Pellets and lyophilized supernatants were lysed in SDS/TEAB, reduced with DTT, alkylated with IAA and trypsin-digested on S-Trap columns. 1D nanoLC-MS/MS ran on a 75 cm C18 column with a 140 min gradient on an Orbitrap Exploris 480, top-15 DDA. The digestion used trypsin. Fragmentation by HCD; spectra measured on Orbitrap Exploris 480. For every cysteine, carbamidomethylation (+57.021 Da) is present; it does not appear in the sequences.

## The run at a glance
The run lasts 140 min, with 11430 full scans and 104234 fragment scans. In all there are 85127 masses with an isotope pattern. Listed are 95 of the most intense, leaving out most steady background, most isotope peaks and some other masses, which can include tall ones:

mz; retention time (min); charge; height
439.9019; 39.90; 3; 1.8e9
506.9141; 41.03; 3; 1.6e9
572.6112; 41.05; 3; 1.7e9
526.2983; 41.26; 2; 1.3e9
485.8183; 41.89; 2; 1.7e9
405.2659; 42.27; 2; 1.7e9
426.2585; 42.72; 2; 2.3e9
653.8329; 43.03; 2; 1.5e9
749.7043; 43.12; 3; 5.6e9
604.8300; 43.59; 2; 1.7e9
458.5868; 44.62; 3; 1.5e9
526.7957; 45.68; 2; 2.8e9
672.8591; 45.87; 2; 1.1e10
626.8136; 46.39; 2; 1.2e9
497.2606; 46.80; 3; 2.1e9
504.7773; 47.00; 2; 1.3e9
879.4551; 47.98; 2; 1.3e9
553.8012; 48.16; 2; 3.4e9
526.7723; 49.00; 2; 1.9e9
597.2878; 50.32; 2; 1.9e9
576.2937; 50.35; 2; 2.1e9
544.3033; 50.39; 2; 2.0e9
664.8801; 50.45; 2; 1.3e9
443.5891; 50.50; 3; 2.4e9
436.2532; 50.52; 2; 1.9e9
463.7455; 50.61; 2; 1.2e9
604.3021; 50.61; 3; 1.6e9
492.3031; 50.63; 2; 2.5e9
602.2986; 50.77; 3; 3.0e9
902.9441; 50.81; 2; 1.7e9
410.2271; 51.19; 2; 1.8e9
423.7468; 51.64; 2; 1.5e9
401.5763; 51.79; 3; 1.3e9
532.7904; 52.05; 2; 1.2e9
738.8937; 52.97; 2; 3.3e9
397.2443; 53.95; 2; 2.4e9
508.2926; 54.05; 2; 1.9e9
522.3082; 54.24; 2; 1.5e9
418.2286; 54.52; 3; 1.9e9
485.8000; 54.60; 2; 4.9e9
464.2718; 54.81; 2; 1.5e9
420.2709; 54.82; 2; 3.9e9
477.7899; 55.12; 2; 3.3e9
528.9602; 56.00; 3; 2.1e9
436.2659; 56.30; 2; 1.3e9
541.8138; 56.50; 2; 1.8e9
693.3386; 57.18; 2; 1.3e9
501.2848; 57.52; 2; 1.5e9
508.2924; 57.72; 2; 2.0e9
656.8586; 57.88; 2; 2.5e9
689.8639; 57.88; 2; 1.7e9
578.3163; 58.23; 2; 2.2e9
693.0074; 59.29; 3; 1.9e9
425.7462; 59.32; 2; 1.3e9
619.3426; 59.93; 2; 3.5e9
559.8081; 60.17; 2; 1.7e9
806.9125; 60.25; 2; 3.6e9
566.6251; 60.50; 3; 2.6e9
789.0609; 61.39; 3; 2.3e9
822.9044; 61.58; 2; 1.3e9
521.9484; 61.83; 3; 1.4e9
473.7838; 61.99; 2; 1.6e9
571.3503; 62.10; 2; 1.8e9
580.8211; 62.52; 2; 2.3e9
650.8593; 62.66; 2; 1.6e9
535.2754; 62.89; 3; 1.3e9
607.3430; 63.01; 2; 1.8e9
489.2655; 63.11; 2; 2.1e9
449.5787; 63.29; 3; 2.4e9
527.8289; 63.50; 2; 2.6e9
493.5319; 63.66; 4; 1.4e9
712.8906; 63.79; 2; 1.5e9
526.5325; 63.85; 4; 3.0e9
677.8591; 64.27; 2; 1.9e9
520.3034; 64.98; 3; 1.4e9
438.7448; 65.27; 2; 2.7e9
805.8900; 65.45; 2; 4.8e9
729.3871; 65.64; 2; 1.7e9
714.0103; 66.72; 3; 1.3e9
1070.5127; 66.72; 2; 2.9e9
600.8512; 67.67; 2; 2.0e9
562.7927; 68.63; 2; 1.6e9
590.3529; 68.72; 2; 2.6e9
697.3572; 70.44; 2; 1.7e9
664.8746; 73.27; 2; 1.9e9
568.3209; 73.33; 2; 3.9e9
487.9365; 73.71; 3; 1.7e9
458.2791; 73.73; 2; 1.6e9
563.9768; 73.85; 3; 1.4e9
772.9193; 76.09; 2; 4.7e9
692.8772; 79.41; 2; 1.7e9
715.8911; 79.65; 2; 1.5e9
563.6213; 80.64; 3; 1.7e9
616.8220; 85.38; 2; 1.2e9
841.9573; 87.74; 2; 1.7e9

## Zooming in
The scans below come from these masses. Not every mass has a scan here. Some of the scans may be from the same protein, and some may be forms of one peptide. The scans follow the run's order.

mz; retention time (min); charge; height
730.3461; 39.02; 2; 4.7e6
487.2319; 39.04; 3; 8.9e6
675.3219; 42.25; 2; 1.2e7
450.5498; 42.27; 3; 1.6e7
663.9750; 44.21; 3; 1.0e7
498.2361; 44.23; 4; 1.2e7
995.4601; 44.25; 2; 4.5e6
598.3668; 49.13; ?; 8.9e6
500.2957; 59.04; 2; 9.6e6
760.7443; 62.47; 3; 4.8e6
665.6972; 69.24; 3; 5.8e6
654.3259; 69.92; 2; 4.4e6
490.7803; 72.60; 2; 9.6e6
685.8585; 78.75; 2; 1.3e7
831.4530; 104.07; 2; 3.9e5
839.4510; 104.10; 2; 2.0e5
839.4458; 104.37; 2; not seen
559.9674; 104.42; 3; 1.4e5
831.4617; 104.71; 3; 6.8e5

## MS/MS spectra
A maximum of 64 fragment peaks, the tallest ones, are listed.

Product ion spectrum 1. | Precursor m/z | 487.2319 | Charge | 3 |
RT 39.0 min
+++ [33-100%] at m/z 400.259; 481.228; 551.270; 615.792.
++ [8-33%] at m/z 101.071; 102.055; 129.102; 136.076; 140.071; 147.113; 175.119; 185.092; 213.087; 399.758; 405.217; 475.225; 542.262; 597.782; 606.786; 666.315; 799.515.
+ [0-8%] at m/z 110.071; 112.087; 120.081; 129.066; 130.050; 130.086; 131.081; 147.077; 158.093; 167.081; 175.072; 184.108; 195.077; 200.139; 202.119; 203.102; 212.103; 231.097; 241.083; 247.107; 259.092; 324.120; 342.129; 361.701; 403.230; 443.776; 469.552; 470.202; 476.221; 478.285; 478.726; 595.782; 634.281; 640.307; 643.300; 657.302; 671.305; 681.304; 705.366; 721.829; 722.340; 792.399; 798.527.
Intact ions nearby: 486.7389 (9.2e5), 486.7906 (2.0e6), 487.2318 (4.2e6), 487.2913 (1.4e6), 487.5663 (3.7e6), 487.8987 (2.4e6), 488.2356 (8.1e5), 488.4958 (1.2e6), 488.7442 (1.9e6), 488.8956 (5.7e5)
Suggested sequence: QTEEYSYRVER [99%]
Explained peaks:
- a1, 101.071
- imm. E, 102.055
- imm. R-NH3, 112.087
- imm. Y, 136.076
- y1-NH3, 158.093
- y1, 175.119
- y3++, 202.119
- internal TE-CO, 203.102
- b2-H2O, 212.103
- b2-NH3, 213.087
- internal TE, 231.097
- internal EE-H2O, 241.083
- internal EE, 259.092
- b3-NH3, 342.129
- y5++, 361.701
- y3, 403.230
- y6++, 405.217
- precursor-H2O+++, 481.228
- y8-H2O++, 542.262
- y8++, 551.270
- y9-H2O++, 606.786
- y9++, 615.792
- b10-H2O++, 634.281
- y10++, 666.315
- y5-NH3, 705.366
- y6-NH3, 792.399

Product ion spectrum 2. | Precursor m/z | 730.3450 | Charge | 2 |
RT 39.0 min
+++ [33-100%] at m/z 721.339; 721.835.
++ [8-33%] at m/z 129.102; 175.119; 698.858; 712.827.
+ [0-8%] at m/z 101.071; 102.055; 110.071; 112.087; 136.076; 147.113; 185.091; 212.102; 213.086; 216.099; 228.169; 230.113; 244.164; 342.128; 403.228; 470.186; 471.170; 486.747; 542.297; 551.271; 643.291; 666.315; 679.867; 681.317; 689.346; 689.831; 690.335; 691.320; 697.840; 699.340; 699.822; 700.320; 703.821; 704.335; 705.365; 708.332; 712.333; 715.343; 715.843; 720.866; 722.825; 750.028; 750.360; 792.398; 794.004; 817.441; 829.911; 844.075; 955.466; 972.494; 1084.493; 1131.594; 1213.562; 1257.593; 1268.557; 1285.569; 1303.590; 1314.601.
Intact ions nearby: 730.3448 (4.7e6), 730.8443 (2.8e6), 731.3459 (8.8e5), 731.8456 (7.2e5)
Same neutral mass as scan 1, in a different charge state and at about the same time. Recurring here: that scan's y1, y3, y8++ and y10++.
Suggested sequence: QTEEYSYRVER [99%]
Explained peaks:
- a1, 101.071
- imm. E, 102.055
- imm. R-NH3, 112.087
- imm. Y, 136.076
- y1, 175.119
- b2-H2O, 212.102
- b2-NH3, 213.086
- b2, 230.113
- b3-NH3, 342.128
- y3, 403.228
- b4-H2O, 470.186
- b4-NH3, 471.170
- y7++, 486.747
- y8++, 551.271
- b10++, 643.291
- y10++, 666.315
- y5-NH3, 705.365
- precursor-H2O++, 721.339
- precursor-NH3++, 721.835
- y6-NH3, 792.398
- y7-NH3, 955.466
- y7, 972.494
- b10, 1285.569
- y10-NH3, 1314.601

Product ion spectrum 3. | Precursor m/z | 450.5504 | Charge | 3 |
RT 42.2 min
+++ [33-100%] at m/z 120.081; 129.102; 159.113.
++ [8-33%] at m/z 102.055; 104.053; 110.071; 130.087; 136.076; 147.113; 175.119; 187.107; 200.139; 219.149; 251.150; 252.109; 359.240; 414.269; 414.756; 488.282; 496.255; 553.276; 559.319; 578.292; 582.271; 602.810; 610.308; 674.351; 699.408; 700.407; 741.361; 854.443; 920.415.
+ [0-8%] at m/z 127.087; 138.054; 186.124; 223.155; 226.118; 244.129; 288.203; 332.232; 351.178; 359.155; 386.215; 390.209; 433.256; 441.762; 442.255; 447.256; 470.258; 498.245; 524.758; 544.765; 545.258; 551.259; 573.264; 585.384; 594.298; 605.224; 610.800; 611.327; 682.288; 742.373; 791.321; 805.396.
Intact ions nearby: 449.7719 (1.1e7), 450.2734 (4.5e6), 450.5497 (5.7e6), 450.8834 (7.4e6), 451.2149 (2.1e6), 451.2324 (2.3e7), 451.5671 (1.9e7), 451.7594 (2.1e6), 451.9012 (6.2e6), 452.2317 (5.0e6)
Suggested sequence: SVDKDMDAEAIR [99%]
Explained peaks:
- imm. E, 102.055
- imm. M, 104.053
- a2, 159.113
- y1, 175.119
- b2, 187.107
- y2, 288.203
- internal DKD, 359.155
- y3, 359.240
- y4, 488.282
- y9++, 524.758
- b5, 545.258
- y5, 559.319
- y10-H2O++, 573.264
- y10++, 582.271
- y6, 674.351
- b7, 791.321
- y8, 920.415
Probable second peptide in the scan: FVNHLMYDGKK/3 at m/z 451.23, with y1 147.113, y3 332.232, y4 447.256, b4 498.245, b5 611.327, y6 741.361, b6 742.373, y7 854.443

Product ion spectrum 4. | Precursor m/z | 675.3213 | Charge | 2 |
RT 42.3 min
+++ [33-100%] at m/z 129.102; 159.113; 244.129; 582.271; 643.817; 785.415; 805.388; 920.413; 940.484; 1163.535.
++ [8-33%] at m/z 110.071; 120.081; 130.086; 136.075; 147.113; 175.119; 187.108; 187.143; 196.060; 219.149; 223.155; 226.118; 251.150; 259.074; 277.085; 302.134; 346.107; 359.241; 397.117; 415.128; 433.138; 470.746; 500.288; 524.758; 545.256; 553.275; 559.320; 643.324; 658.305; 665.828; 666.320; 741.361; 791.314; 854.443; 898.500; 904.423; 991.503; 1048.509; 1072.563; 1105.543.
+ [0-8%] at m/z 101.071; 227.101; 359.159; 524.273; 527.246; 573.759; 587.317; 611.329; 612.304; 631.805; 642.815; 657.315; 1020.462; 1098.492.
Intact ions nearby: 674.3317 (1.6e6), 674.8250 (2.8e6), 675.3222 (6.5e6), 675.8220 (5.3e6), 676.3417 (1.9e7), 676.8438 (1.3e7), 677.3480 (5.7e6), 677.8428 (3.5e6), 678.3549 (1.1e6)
Same neutral mass as scan 3, at another charge and at about the same time. Shared peaks include scan 3's b2, b5, y1, y3, y5, y8, y9++ and y10++.
Suggested sequence: SVDKDMDAEAIR [99%]
Explained peaks:
- a2, 159.113
- y1, 175.119
- b2, 187.108
- internal DK, 244.129
- b3, 302.134
- internal DKD, 359.159
- y3, 359.241
- internal DMDA, 433.138
- y9++, 524.758
- b5-H2O, 527.246
- b5, 545.256
- y5, 559.320
- y10-NH3++, 573.759
- y10++, 582.271
- y11++, 631.805
- y6-NH3, 657.315
- precursor-H2O++, 666.320
- y7, 805.388
- y8, 920.413
- y9, 1048.509
- y10, 1163.535

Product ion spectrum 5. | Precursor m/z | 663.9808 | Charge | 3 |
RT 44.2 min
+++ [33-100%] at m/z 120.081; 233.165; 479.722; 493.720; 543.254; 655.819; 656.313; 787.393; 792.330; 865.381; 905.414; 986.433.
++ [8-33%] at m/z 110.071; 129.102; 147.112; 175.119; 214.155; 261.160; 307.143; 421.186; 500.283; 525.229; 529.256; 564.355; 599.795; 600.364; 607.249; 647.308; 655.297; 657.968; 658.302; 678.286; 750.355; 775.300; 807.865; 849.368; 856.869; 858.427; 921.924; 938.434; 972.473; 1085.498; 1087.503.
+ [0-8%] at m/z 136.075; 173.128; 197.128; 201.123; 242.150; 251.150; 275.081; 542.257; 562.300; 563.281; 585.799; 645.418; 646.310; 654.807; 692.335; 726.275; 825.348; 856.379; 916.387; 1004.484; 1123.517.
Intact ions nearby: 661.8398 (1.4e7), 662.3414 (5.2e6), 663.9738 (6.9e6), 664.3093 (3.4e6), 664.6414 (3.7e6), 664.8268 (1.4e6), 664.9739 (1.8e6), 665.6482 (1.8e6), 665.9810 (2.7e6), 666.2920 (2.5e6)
Suggested sequence: FIDDSRDHVINAGENCK [90%]
Explained peaks:
- imm. H, 110.071
- imm. F, 120.081
- y1-H2O, 129.102
- y1, 147.112
- a2, 233.165
- b2, 261.160
- internal NC, 275.081
- y2, 307.143
- y3, 421.186
- b8++, 493.720
- b9++, 543.254
- b10++, 599.795
- y5, 607.249
- precursor-H2O+++, 657.968
- precursor-NH3+++, 658.302
- y6, 678.286
- b12++, 692.335
- y13++, 750.355
- y7-NH3, 775.300
- y7, 792.330
- y14++, 807.865
- b7, 849.368
- y15-H2O++, 856.379
- y15-NH3++, 856.869
- y15++, 865.381
- y8, 905.414
- y16++, 921.924
- b8, 986.433
- y9, 1004.484
- b9, 1085.498

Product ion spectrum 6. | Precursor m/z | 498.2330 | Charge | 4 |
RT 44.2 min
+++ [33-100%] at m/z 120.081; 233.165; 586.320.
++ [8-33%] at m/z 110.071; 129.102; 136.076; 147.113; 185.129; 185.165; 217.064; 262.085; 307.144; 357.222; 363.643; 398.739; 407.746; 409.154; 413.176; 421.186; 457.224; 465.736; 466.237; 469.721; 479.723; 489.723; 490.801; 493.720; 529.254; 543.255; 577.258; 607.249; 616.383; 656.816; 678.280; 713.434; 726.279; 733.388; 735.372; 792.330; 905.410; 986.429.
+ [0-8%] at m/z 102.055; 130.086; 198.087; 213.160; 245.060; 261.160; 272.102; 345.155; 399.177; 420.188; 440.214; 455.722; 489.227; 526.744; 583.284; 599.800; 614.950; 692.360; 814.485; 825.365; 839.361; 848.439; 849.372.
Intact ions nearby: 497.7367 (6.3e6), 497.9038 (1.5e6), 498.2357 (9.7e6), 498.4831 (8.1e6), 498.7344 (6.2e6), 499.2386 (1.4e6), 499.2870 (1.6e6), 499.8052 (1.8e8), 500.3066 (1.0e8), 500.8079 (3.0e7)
The same neutral mass as scan 5, in a different charge state and at about the same time. Shared peaks include that scan's b10++, y1, y2, y3, y5, y6, y7 and y8.
Suggested sequence: FIDDSRDHVINAGENCK [99%]
Explained peaks:
- imm. E, 102.055
- imm. H, 110.071
- imm. F, 120.081
- y1-H2O, 129.102
- y1-NH3, 130.086
- y1, 147.113
- a2, 233.165
- b2, 261.160
- y2, 307.144
- y3, 421.186
- b8++, 493.720
- b9++, 543.255
- y15+++, 577.258
- b10++, 599.800
- y5, 607.249
- y16+++, 614.950
- b11++, 656.816
- y6, 678.280
- y7, 792.330
- b7, 849.372
- y8, 905.410
- b8, 986.429

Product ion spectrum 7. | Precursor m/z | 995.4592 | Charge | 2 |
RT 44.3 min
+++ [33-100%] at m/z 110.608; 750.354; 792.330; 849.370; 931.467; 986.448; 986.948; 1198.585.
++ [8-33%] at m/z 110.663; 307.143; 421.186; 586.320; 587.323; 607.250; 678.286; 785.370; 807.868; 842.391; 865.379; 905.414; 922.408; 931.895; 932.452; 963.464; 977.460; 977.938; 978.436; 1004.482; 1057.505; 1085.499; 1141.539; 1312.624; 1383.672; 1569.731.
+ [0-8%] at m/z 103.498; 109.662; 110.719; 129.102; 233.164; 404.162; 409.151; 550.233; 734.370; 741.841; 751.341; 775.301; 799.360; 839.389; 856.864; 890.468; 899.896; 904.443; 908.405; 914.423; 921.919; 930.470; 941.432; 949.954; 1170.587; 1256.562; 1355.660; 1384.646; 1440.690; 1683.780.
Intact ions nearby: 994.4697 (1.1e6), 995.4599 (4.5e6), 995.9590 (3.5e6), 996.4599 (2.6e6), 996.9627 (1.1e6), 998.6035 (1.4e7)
The same neutral mass as scan 6, at another charge and at about the same time. The peaks in common include scan 6's b7, y2, y3, y5, y6, y7 and y8.
Suggested sequence: FIDDSRDHVINAGENCK [99%]
Explained peaks:
- y1-H2O, 129.102
- a2, 233.164
- y2, 307.143
- y3-NH3, 404.162
- y3, 421.186
- y4, 550.233
- y5, 607.250
- y6, 678.286
- y13-NH3++, 741.841
- y13++, 750.354
- y7-NH3, 775.301
- b14++, 785.370
- y7, 792.330
- y14-NH3++, 799.360
- y14++, 807.868
- b15++, 842.391
- b7, 849.370
- y15-NH3++, 856.864
- y15++, 865.379
- y8, 905.414
- y16++, 921.919
- b16++, 922.408
- precursor-NH3++, 986.948
- y9, 1004.482
- a9, 1057.505
- b9, 1085.499
- y10, 1141.539
- a10, 1170.587
- b10, 1198.585
- y11, 1256.562
- b11, 1312.624
- b12, 1383.672
- b13, 1440.690
- b14, 1569.731
- b15, 1683.780

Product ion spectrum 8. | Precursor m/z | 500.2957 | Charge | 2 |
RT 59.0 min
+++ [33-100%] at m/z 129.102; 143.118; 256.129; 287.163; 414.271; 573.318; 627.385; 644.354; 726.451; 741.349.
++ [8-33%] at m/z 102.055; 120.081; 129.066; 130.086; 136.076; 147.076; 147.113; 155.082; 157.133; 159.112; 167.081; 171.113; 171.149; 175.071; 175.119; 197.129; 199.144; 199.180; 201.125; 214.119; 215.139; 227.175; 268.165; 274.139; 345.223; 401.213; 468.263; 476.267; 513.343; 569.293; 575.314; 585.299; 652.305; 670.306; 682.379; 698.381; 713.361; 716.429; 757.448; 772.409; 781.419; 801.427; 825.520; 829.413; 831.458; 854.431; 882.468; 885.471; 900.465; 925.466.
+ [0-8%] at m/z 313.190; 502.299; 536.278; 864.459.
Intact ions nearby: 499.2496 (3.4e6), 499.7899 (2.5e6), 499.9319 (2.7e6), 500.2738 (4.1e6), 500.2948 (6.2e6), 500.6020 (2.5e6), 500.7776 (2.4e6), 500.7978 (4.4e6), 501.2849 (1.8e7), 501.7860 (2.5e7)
Suggested sequence: SSVVNVPGLK [99%]
Explained peaks:
- y1-H2O, 129.102
- y1-NH3, 130.086
- a2, 147.076
- y1, 147.113
- b2, 175.071
- b3-H2O, 256.129
- internal PGL, 268.165
- b3, 274.139
- internal VVN, 313.190
- y4, 414.271
- y5, 513.343
- b6-NH3, 569.293
- y6, 627.385
- y7, 726.451
- y8, 825.520
Probable second peptide in the scan: VRPDDSAIAPMIGR/3 at m/z 499.93, with y1 175.119, y3 345.223, y4 476.267, y5 573.318, y6 644.354, b7 741.349

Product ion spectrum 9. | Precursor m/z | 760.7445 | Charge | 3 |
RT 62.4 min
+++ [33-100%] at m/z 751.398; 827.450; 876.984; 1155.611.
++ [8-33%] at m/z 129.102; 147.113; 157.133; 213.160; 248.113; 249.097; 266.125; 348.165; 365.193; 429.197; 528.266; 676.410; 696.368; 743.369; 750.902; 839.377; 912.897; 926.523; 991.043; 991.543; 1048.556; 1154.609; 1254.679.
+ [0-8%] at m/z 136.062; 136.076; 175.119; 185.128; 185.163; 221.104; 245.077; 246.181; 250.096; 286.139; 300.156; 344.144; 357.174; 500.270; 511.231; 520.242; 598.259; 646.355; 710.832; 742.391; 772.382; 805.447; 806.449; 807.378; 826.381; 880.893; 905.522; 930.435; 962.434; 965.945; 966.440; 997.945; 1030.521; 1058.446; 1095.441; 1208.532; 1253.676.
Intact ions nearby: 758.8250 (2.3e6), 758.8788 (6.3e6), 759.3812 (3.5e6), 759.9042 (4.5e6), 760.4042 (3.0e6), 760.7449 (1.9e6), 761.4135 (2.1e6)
Suggested sequence: ALDEVVPPNRIESISVEKER [90%]
Explained peaks:
- a2, 157.133
- y1, 175.119
- b2, 185.128
- b3, 300.156
- internal DEV, 344.144
- b4, 429.197
- a5, 500.270
- b5, 528.266
- y14++, 827.450
- y15++, 876.984
- y16++, 926.523
- y17++, 991.043
- y18++, 1048.556
Probable second peptide in the scan: QHVYSVEPFSVVK/2 at m/z 759.90, with y1 147.113, y2 246.181, b2 266.125, b3 365.193, y7 805.447, y9 991.543, y10 1154.609, y11 1253.676

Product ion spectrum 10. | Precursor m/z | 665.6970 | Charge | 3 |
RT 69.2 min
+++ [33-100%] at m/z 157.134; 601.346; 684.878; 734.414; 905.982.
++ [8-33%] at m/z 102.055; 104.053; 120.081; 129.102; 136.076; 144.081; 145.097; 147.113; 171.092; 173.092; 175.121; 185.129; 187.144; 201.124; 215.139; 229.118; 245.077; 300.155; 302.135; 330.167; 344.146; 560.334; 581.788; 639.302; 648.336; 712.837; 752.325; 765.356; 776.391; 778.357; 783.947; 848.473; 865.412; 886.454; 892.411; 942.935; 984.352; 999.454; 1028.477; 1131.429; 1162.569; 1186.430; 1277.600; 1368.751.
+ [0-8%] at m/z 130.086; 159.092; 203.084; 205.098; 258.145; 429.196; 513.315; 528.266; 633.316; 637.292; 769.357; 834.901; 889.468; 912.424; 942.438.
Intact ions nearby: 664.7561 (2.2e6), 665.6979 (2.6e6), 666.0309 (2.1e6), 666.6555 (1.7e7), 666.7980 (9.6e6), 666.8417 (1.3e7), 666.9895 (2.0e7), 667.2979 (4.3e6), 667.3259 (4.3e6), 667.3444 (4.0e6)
Compared with scan 9, this peptide measures about 285.14 Da lighter. Shared peaks include that scan's b2, b3, b4 and b5. Moved by the same mass, divided by the ion's charge: scan 9's y14++ to 684.878 (y12++ here), y15++ to 734.414 (y13++ here), y16++ to 783.947 (y14++ here), y17++ to 848.473 (y15++ here), y18++ to 905.982 (y16++ here).
Suggested sequence: ALDEVVPPNRIESISVEK [90%]
Explained peaks:
- imm. E, 102.055
- y1-H2O, 129.102
- y1-NH3, 130.086
- y1, 147.113
- a2, 157.134
- b2, 185.129
- y2-H2O, 258.145
- b3, 300.155
- internal IES, 330.167
- internal DEV, 344.146
- b4, 429.196
- b5, 528.266
- y12++, 684.878
- y13++, 734.414
- y14++, 783.947
- y15++, 848.473
- y16++, 905.982
- y12, 1368.751
Probable second peptide in the scan: TAEYIDDIM(ox)SR/2 at m/z 665.30, with b2 173.092, y1 175.121, b3 302.135, y6 752.325, y7 865.412, y8 1028.477

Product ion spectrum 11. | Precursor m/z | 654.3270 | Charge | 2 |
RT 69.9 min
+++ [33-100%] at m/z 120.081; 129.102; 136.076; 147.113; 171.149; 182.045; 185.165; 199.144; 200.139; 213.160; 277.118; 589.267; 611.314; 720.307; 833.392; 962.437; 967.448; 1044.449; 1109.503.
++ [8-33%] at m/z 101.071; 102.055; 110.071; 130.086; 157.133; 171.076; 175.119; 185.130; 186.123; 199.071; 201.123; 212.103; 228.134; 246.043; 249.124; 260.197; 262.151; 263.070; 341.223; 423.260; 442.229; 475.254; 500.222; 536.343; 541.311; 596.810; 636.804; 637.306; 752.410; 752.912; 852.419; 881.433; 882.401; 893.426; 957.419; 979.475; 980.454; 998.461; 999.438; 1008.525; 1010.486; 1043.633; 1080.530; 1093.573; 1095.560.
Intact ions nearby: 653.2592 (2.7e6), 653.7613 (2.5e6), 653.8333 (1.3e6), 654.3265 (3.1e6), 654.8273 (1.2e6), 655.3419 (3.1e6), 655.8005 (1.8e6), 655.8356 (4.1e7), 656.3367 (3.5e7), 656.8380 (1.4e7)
Suggested sequence: VVFEIMNEGNR [99%]
Explained peaks:
- imm. E, 102.055
- imm. F, 120.081
- a2, 171.149
- y1, 175.119
- b2, 199.144
- b4, 475.254
- y5, 589.267
- y6, 720.307
- y7, 833.392
- y8, 962.437
- y9, 1109.503

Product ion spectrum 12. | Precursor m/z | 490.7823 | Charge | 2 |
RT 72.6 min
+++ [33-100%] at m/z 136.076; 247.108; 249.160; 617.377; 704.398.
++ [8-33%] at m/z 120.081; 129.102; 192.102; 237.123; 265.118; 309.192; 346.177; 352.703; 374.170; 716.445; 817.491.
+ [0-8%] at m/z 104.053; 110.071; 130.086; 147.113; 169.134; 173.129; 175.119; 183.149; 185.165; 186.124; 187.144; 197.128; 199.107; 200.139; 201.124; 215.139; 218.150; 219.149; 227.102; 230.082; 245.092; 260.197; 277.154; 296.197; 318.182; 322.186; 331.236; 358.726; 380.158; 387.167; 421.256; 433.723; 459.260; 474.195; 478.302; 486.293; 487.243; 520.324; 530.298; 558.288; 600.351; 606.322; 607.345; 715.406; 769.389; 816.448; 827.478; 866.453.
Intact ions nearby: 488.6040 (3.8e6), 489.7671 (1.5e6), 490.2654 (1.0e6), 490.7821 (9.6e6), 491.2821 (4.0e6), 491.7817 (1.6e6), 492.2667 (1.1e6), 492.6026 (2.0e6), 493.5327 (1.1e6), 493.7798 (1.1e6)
Suggested sequence: YTVPVVFR [99%]
Explained peaks:
- imm. F, 120.081
- imm. Y, 136.076
- internal VP-CO, 169.134
- internal TV-CO, 173.129
- y1, 175.119
- internal VP, 197.128
- internal TV, 201.124
- a2, 237.123
- b2-H2O, 247.108
- b2, 265.118
- internal VPV, 296.197
- y5++, 309.192
- y2, 322.186
- b3-H2O, 346.177
- y6++, 358.726
- y3, 421.256
- y4, 520.324
- y5-NH3, 600.351
- y5, 617.377
- y6, 716.445
- y7, 817.491
Probable second peptide in the scan: YIPEFIAK/2 at m/z 490.78, with y1 147.113, y2 218.150, b2 277.154, y3 331.236, y4 478.302, y5 607.345, y6 704.398

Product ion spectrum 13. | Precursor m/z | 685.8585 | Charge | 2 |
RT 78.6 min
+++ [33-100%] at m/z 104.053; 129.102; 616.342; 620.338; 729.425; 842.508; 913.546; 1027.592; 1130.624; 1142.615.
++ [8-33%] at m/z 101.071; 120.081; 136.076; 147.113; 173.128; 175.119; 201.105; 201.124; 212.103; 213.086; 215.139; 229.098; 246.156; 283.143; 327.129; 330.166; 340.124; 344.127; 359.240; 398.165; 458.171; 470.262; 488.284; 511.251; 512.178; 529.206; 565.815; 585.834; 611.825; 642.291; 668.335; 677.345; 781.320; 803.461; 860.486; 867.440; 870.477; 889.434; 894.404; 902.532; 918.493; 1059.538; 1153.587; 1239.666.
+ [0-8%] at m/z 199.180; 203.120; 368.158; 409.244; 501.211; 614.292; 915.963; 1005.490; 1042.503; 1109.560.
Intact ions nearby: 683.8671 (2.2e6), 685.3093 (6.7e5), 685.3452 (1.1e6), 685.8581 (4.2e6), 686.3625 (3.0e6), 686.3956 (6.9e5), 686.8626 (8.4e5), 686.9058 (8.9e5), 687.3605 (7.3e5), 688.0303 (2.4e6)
Suggested sequence: MPDNAIIQEIAR [99%]
Explained peaks:
- imm. Q, 101.071
- imm. M, 104.053
- y1, 175.119
- a2, 201.105
- internal PD, 213.086
- b2, 229.098
- y2, 246.156
- internal PDN, 327.129
- b3, 344.127
- y3, 359.240
- internal PDNA, 398.165
- b4, 458.171
- y4, 488.284
- a5, 501.211
- internal PDNAI, 511.251
- b5-NH3, 512.178
- b5, 529.206
- y11-NH3++, 611.825
- a6, 614.292
- y5, 616.342
- y11++, 620.338
- b6, 642.291
- precursor-NH3++, 677.345
- y6, 729.425
- y7, 842.508
- y8, 913.546
- y9, 1027.592
- y10, 1142.615
- y11, 1239.666

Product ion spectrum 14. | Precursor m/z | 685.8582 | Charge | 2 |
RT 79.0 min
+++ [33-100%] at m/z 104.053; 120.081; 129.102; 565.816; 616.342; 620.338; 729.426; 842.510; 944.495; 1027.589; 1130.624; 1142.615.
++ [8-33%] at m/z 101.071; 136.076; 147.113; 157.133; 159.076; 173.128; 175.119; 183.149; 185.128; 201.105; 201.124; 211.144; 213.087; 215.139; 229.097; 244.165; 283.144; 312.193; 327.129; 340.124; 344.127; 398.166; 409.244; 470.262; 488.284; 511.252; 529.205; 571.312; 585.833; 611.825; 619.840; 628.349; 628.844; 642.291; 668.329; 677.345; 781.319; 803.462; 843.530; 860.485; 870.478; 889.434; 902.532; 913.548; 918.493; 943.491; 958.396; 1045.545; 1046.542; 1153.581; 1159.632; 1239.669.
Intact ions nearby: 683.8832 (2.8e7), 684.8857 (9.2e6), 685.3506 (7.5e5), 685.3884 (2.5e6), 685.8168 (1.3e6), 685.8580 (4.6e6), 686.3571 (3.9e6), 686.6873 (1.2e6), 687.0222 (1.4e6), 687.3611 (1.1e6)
Same precursor as scan 13 and at about the same time. Shared peaks include scan 13's y5, y6, y7, y8, y9, y10, y11 and y11++.
Suggested sequence: MPDNAIIQEIAR [99%]
Explained peaks:
- imm. Q, 101.071
- imm. M, 104.053
- y1, 175.119
- a2, 201.105
- b2, 229.097
- internal PDN, 327.129
- b3, 344.127
- internal PDNA, 398.166
- y4, 488.284
- internal PDNAI, 511.252
- b5, 529.205
- y11-NH3++, 611.825
- y5, 616.342
- y11++, 620.338
- b6, 642.291
- precursor-NH3++, 677.345
- y6, 729.426
- y7, 842.510
- y8, 913.548
- y9, 1027.589
- y10, 1142.615
- y11, 1239.669

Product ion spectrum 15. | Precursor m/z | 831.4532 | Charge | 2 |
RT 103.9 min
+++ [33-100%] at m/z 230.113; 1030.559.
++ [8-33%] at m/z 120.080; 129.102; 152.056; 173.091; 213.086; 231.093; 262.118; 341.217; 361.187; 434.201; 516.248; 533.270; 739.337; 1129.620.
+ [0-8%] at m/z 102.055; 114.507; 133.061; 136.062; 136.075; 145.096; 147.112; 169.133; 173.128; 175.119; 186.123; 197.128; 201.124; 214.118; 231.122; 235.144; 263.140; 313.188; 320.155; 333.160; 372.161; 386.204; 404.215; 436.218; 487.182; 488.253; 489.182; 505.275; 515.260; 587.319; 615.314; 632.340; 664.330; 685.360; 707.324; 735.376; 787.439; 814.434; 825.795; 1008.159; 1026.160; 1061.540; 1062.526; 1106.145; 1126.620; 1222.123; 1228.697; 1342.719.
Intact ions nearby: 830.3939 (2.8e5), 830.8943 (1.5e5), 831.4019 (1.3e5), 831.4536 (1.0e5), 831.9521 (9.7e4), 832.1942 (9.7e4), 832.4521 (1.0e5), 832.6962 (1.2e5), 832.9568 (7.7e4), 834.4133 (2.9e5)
Suggested sequence: TAFNVVPVVAEVTGMK [99%]
Explained peaks:
- imm. E, 102.055
- imm. F, 120.080
- y1-H2O, 129.102
- a2, 145.096
- y1, 147.112
- internal VP-CO, 169.133
- b2, 173.091
- internal VT-CO, 173.128
- internal NV-CO, 186.123
- internal VP, 197.128
- internal VT, 201.124
- internal NV, 214.118
- internal FN, 262.118
- internal NVV, 313.188
- b3, 320.155
- internal FNV, 361.187
- b4, 434.201
- y4, 436.218
- a5, 505.275
- b5-H2O, 515.260
- b5-NH3, 516.248
- b5, 533.270
- b6-NH3, 615.314
- b6, 632.340
- y6, 664.330
- y7, 735.376
- y10, 1030.559
- y11, 1129.620
- y12, 1228.697
- y13, 1342.719

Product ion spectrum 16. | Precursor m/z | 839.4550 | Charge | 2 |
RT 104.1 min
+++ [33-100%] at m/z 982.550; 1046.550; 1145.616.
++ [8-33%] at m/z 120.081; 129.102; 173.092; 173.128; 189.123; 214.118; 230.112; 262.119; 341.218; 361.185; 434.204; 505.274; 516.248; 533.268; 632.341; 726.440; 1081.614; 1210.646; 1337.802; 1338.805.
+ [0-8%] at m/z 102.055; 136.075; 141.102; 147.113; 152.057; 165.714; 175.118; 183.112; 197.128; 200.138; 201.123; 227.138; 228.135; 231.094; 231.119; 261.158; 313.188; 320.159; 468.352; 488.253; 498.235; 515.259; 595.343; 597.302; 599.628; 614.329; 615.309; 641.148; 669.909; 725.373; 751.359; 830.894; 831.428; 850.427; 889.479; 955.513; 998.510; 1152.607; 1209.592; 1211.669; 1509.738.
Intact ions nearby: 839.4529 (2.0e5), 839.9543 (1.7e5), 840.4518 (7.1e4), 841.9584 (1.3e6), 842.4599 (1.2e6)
Compared with scan 15, this peptide measures about 16.00 Da heavier. Shared peaks include scan 15's b2, b3, b4, b5, b6 and y1. Shifted by that mass: that scan's y10 to 1046.550, y11 to 1145.616.
Suggested sequence: TAFNVVPVVAEVTGM(ox)K [90%]
Explained peaks:
- imm. E, 102.055
- imm. F, 120.081
- y1-H2O, 129.102
- y1, 147.113
- b2, 173.092
- internal VT-CO, 173.128
- internal VT-H2O, 183.112
- internal VP, 197.128
- internal VT, 201.123
- internal NV, 214.118
- internal FN, 262.119
- internal NVV, 313.188
- b3, 320.159
- internal FNV, 361.185
- b4, 434.204
- a5, 505.274
- b5-H2O, 515.259
- b5-NH3, 516.248
- b5, 533.268
- internal PVVAEV, 595.343
- b6-H2O, 614.329
- b6-NH3, 615.309
- b6, 632.341
- y7, 751.359
- y8, 850.427
- y10-CH4SO, 982.550
- y10, 1046.550
- y11-CH4SO, 1081.614
- y11, 1145.616

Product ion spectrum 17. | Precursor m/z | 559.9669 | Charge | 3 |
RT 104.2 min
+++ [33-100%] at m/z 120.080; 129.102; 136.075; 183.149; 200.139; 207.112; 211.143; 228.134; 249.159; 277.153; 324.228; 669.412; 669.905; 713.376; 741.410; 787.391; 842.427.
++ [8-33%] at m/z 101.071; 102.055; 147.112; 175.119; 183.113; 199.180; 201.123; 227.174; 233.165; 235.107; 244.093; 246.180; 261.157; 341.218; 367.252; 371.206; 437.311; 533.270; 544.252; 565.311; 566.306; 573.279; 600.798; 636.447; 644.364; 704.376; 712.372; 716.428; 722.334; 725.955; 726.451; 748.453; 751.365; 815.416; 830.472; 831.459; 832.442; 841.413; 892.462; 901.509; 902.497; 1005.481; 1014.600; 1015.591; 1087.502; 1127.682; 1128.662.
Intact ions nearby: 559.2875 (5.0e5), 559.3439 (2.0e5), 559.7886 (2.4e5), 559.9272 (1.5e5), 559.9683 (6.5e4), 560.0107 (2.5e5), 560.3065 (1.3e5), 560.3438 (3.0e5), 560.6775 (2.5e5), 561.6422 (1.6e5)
Same neutral mass as scan 16, at another charge and at about the same time. The peaks in common include that scan's b5, y1 and y7.
Suggested sequence: TAFNVVPVVAEVTGM(ox)K [60%]
Explained peaks:
- imm. E, 102.055
- imm. F, 120.080
- y1-H2O, 129.102
- y1, 147.112
- b5, 533.270
- b7-NH3, 712.372
- y7, 751.365
Probable second peptide in the scan: NLLPLIIANGGVDKIK/3 at m/z 560.01, with b2 228.134, b3 341.218, y7 716.428, y8 830.472, y9 901.509, y10 1014.600, y11 1127.682

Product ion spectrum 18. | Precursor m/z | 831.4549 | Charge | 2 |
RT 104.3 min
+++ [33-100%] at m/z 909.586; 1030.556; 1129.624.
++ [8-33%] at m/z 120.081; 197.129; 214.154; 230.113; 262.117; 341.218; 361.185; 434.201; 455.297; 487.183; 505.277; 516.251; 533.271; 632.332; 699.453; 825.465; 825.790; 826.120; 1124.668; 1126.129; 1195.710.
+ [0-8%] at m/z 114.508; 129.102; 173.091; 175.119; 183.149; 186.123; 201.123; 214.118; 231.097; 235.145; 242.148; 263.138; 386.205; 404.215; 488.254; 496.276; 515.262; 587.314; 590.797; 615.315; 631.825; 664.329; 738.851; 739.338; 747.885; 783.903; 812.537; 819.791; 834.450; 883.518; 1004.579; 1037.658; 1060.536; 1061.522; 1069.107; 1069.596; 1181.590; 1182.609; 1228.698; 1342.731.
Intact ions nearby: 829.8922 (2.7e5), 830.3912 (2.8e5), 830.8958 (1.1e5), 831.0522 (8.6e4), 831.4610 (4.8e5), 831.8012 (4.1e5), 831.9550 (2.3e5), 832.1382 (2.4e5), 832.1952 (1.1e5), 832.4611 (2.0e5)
Same precursor as scan 15 and at about the same time. The peaks in common include that scan's b4, b5, b6, y6, y10, y11, y12 and y13.
Suggested sequence: TAFNVVPVVAEVTGMK [90%]
Explained peaks:
- imm. F, 120.081
- y1-H2O, 129.102
- b2, 173.091
- internal FNV, 361.185
- b4, 434.201
- internal PVVAE, 496.276
- a5, 505.277
- b5-H2O, 515.262
- b5-NH3, 516.251
- b5, 533.271
- b6-NH3, 615.315
- b6, 632.332
- y6, 664.329
- y10, 1030.556
- y11, 1129.624
- y12, 1228.698
- y13, 1342.731
Probable second peptide in the scan: QINEEIVRDTVASGAPINAILLR/3 at m/z 831.47, with y1 175.119, b2 242.148, y6 699.453, y7 812.537, y8 909.586, y11 1124.668, y12 1195.710

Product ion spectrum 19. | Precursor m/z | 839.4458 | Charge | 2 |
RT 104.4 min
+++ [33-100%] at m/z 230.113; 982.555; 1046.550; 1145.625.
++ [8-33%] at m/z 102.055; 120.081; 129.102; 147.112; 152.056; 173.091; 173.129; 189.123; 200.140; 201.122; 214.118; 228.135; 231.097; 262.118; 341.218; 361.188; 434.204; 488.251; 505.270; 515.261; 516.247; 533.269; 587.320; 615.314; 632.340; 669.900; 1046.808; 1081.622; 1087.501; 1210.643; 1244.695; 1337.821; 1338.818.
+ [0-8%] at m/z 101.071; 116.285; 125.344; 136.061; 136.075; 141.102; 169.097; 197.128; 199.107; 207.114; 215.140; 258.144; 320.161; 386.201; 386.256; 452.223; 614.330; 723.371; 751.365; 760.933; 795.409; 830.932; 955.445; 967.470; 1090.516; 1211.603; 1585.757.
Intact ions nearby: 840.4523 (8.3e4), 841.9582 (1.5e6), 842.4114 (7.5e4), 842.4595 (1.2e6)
The same precursor as scan 16 and at about the same time. The peaks in common include that scan's b3, b4, b5, b6, y1, y7, y10 and y11.
Suggested sequence: TAFNVVPVVAEVTGM(ox)K [99%]
Explained peaks:
- imm. E, 102.055
- imm. F, 120.081
- y1-H2O, 129.102
- y1, 147.112
- b2, 173.091
- internal VTG, 258.144
- b3, 320.161
- internal FNV, 361.188
- b4, 434.204
- y4, 452.223
- b5-H2O, 515.261
- b5-NH3, 516.247
- b5, 533.269
- b6-H2O, 614.330
- b6-NH3, 615.314
- b6, 632.340
- y7, 751.365
- precursor-NH3++, 830.932
- y10-CH4SO, 982.555
- y10, 1046.550
- y11-CH4SO, 1081.622
- y11, 1145.625
- y12, 1244.695

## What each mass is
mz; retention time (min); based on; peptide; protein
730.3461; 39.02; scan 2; QTEEYSYRVER; Glycine zipper family protein (A0A4Q5HI80)
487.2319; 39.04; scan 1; QTEEYSYRVER; Glycine zipper family protein (A0A4Q5HI80)
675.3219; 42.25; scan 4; SVDKDMDAEAIR; TonB family protein (A0A3E4KV13)
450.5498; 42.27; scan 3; SVDKDMDAEAIR; TonB family protein (A0A3E4KV13)
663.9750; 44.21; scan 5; FIDDSRDHVINAGENCK; Glycine zipper family protein (A0A4Q5HI80)
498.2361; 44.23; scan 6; FIDDSRDHVINAGENCK; Glycine zipper family protein (A0A4Q5HI80)
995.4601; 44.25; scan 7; FIDDSRDHVINAGENCK; Glycine zipper family protein (A0A4Q5HI80)
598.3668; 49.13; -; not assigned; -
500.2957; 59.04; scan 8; SSVVNVPGLK; TonB family protein (A0A3E4KV13)
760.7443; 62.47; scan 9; ALDEVVPPNRIESISVEKER; TonB family protein (A0A3E4KV13)
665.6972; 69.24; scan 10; ALDEVVPPNRIESISVEK; TonB family protein (A0A3E4KV13)
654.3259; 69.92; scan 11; VVFEIMNEGNR; Glycine zipper family protein (A0A4Q5HI80)
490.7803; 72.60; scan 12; YTVPVVFR; TonB family protein (A0A3E4KV13)
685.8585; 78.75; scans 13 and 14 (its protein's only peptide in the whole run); MPDNAIIQEIAR; Threonylcarbamoyl-AMP synthase (A0A412XY20) (rests on one peptide)
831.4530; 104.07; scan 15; TAFNVVPVVAEVTGMK; Glycine zipper family protein (A0A4Q5HI80)
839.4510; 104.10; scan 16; TAFNVVPVVAEVTGM(ox)K; Glycine zipper family protein (A0A4Q5HI80)
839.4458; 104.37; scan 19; TAFNVVPVVAEVTGM(ox)K; Glycine zipper family protein (A0A4Q5HI80)
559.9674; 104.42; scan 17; TAFNVVPVVAEVTGM(ox)K (uncertain); Glycine zipper family protein (A0A4Q5HI80), if the peptide is right
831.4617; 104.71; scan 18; TAFNVVPVVAEVTGMK; Glycine zipper family protein (A0A4Q5HI80)

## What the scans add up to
- Scans 1, 2, 5, 6, 7, 11, 15, 16, 18 and 19: 4 peptides of Glycine zipper family protein (EAJ06_02945, A0A4Q5HI80, Bacteroides intestinalis). These scans cover residues 90-100 and 126-169 of its 230 residues. Scan 17 may belong here too.
- Scans 3, 4, 8, 9, 10 and 12: 5 peptides of TonB family protein (DWX27_08670, A0A3E4KV13, Bacteroides intestinalis). These scans cover residues 420-431, 453-460, 552-561 and 590-609 of its 707 residues.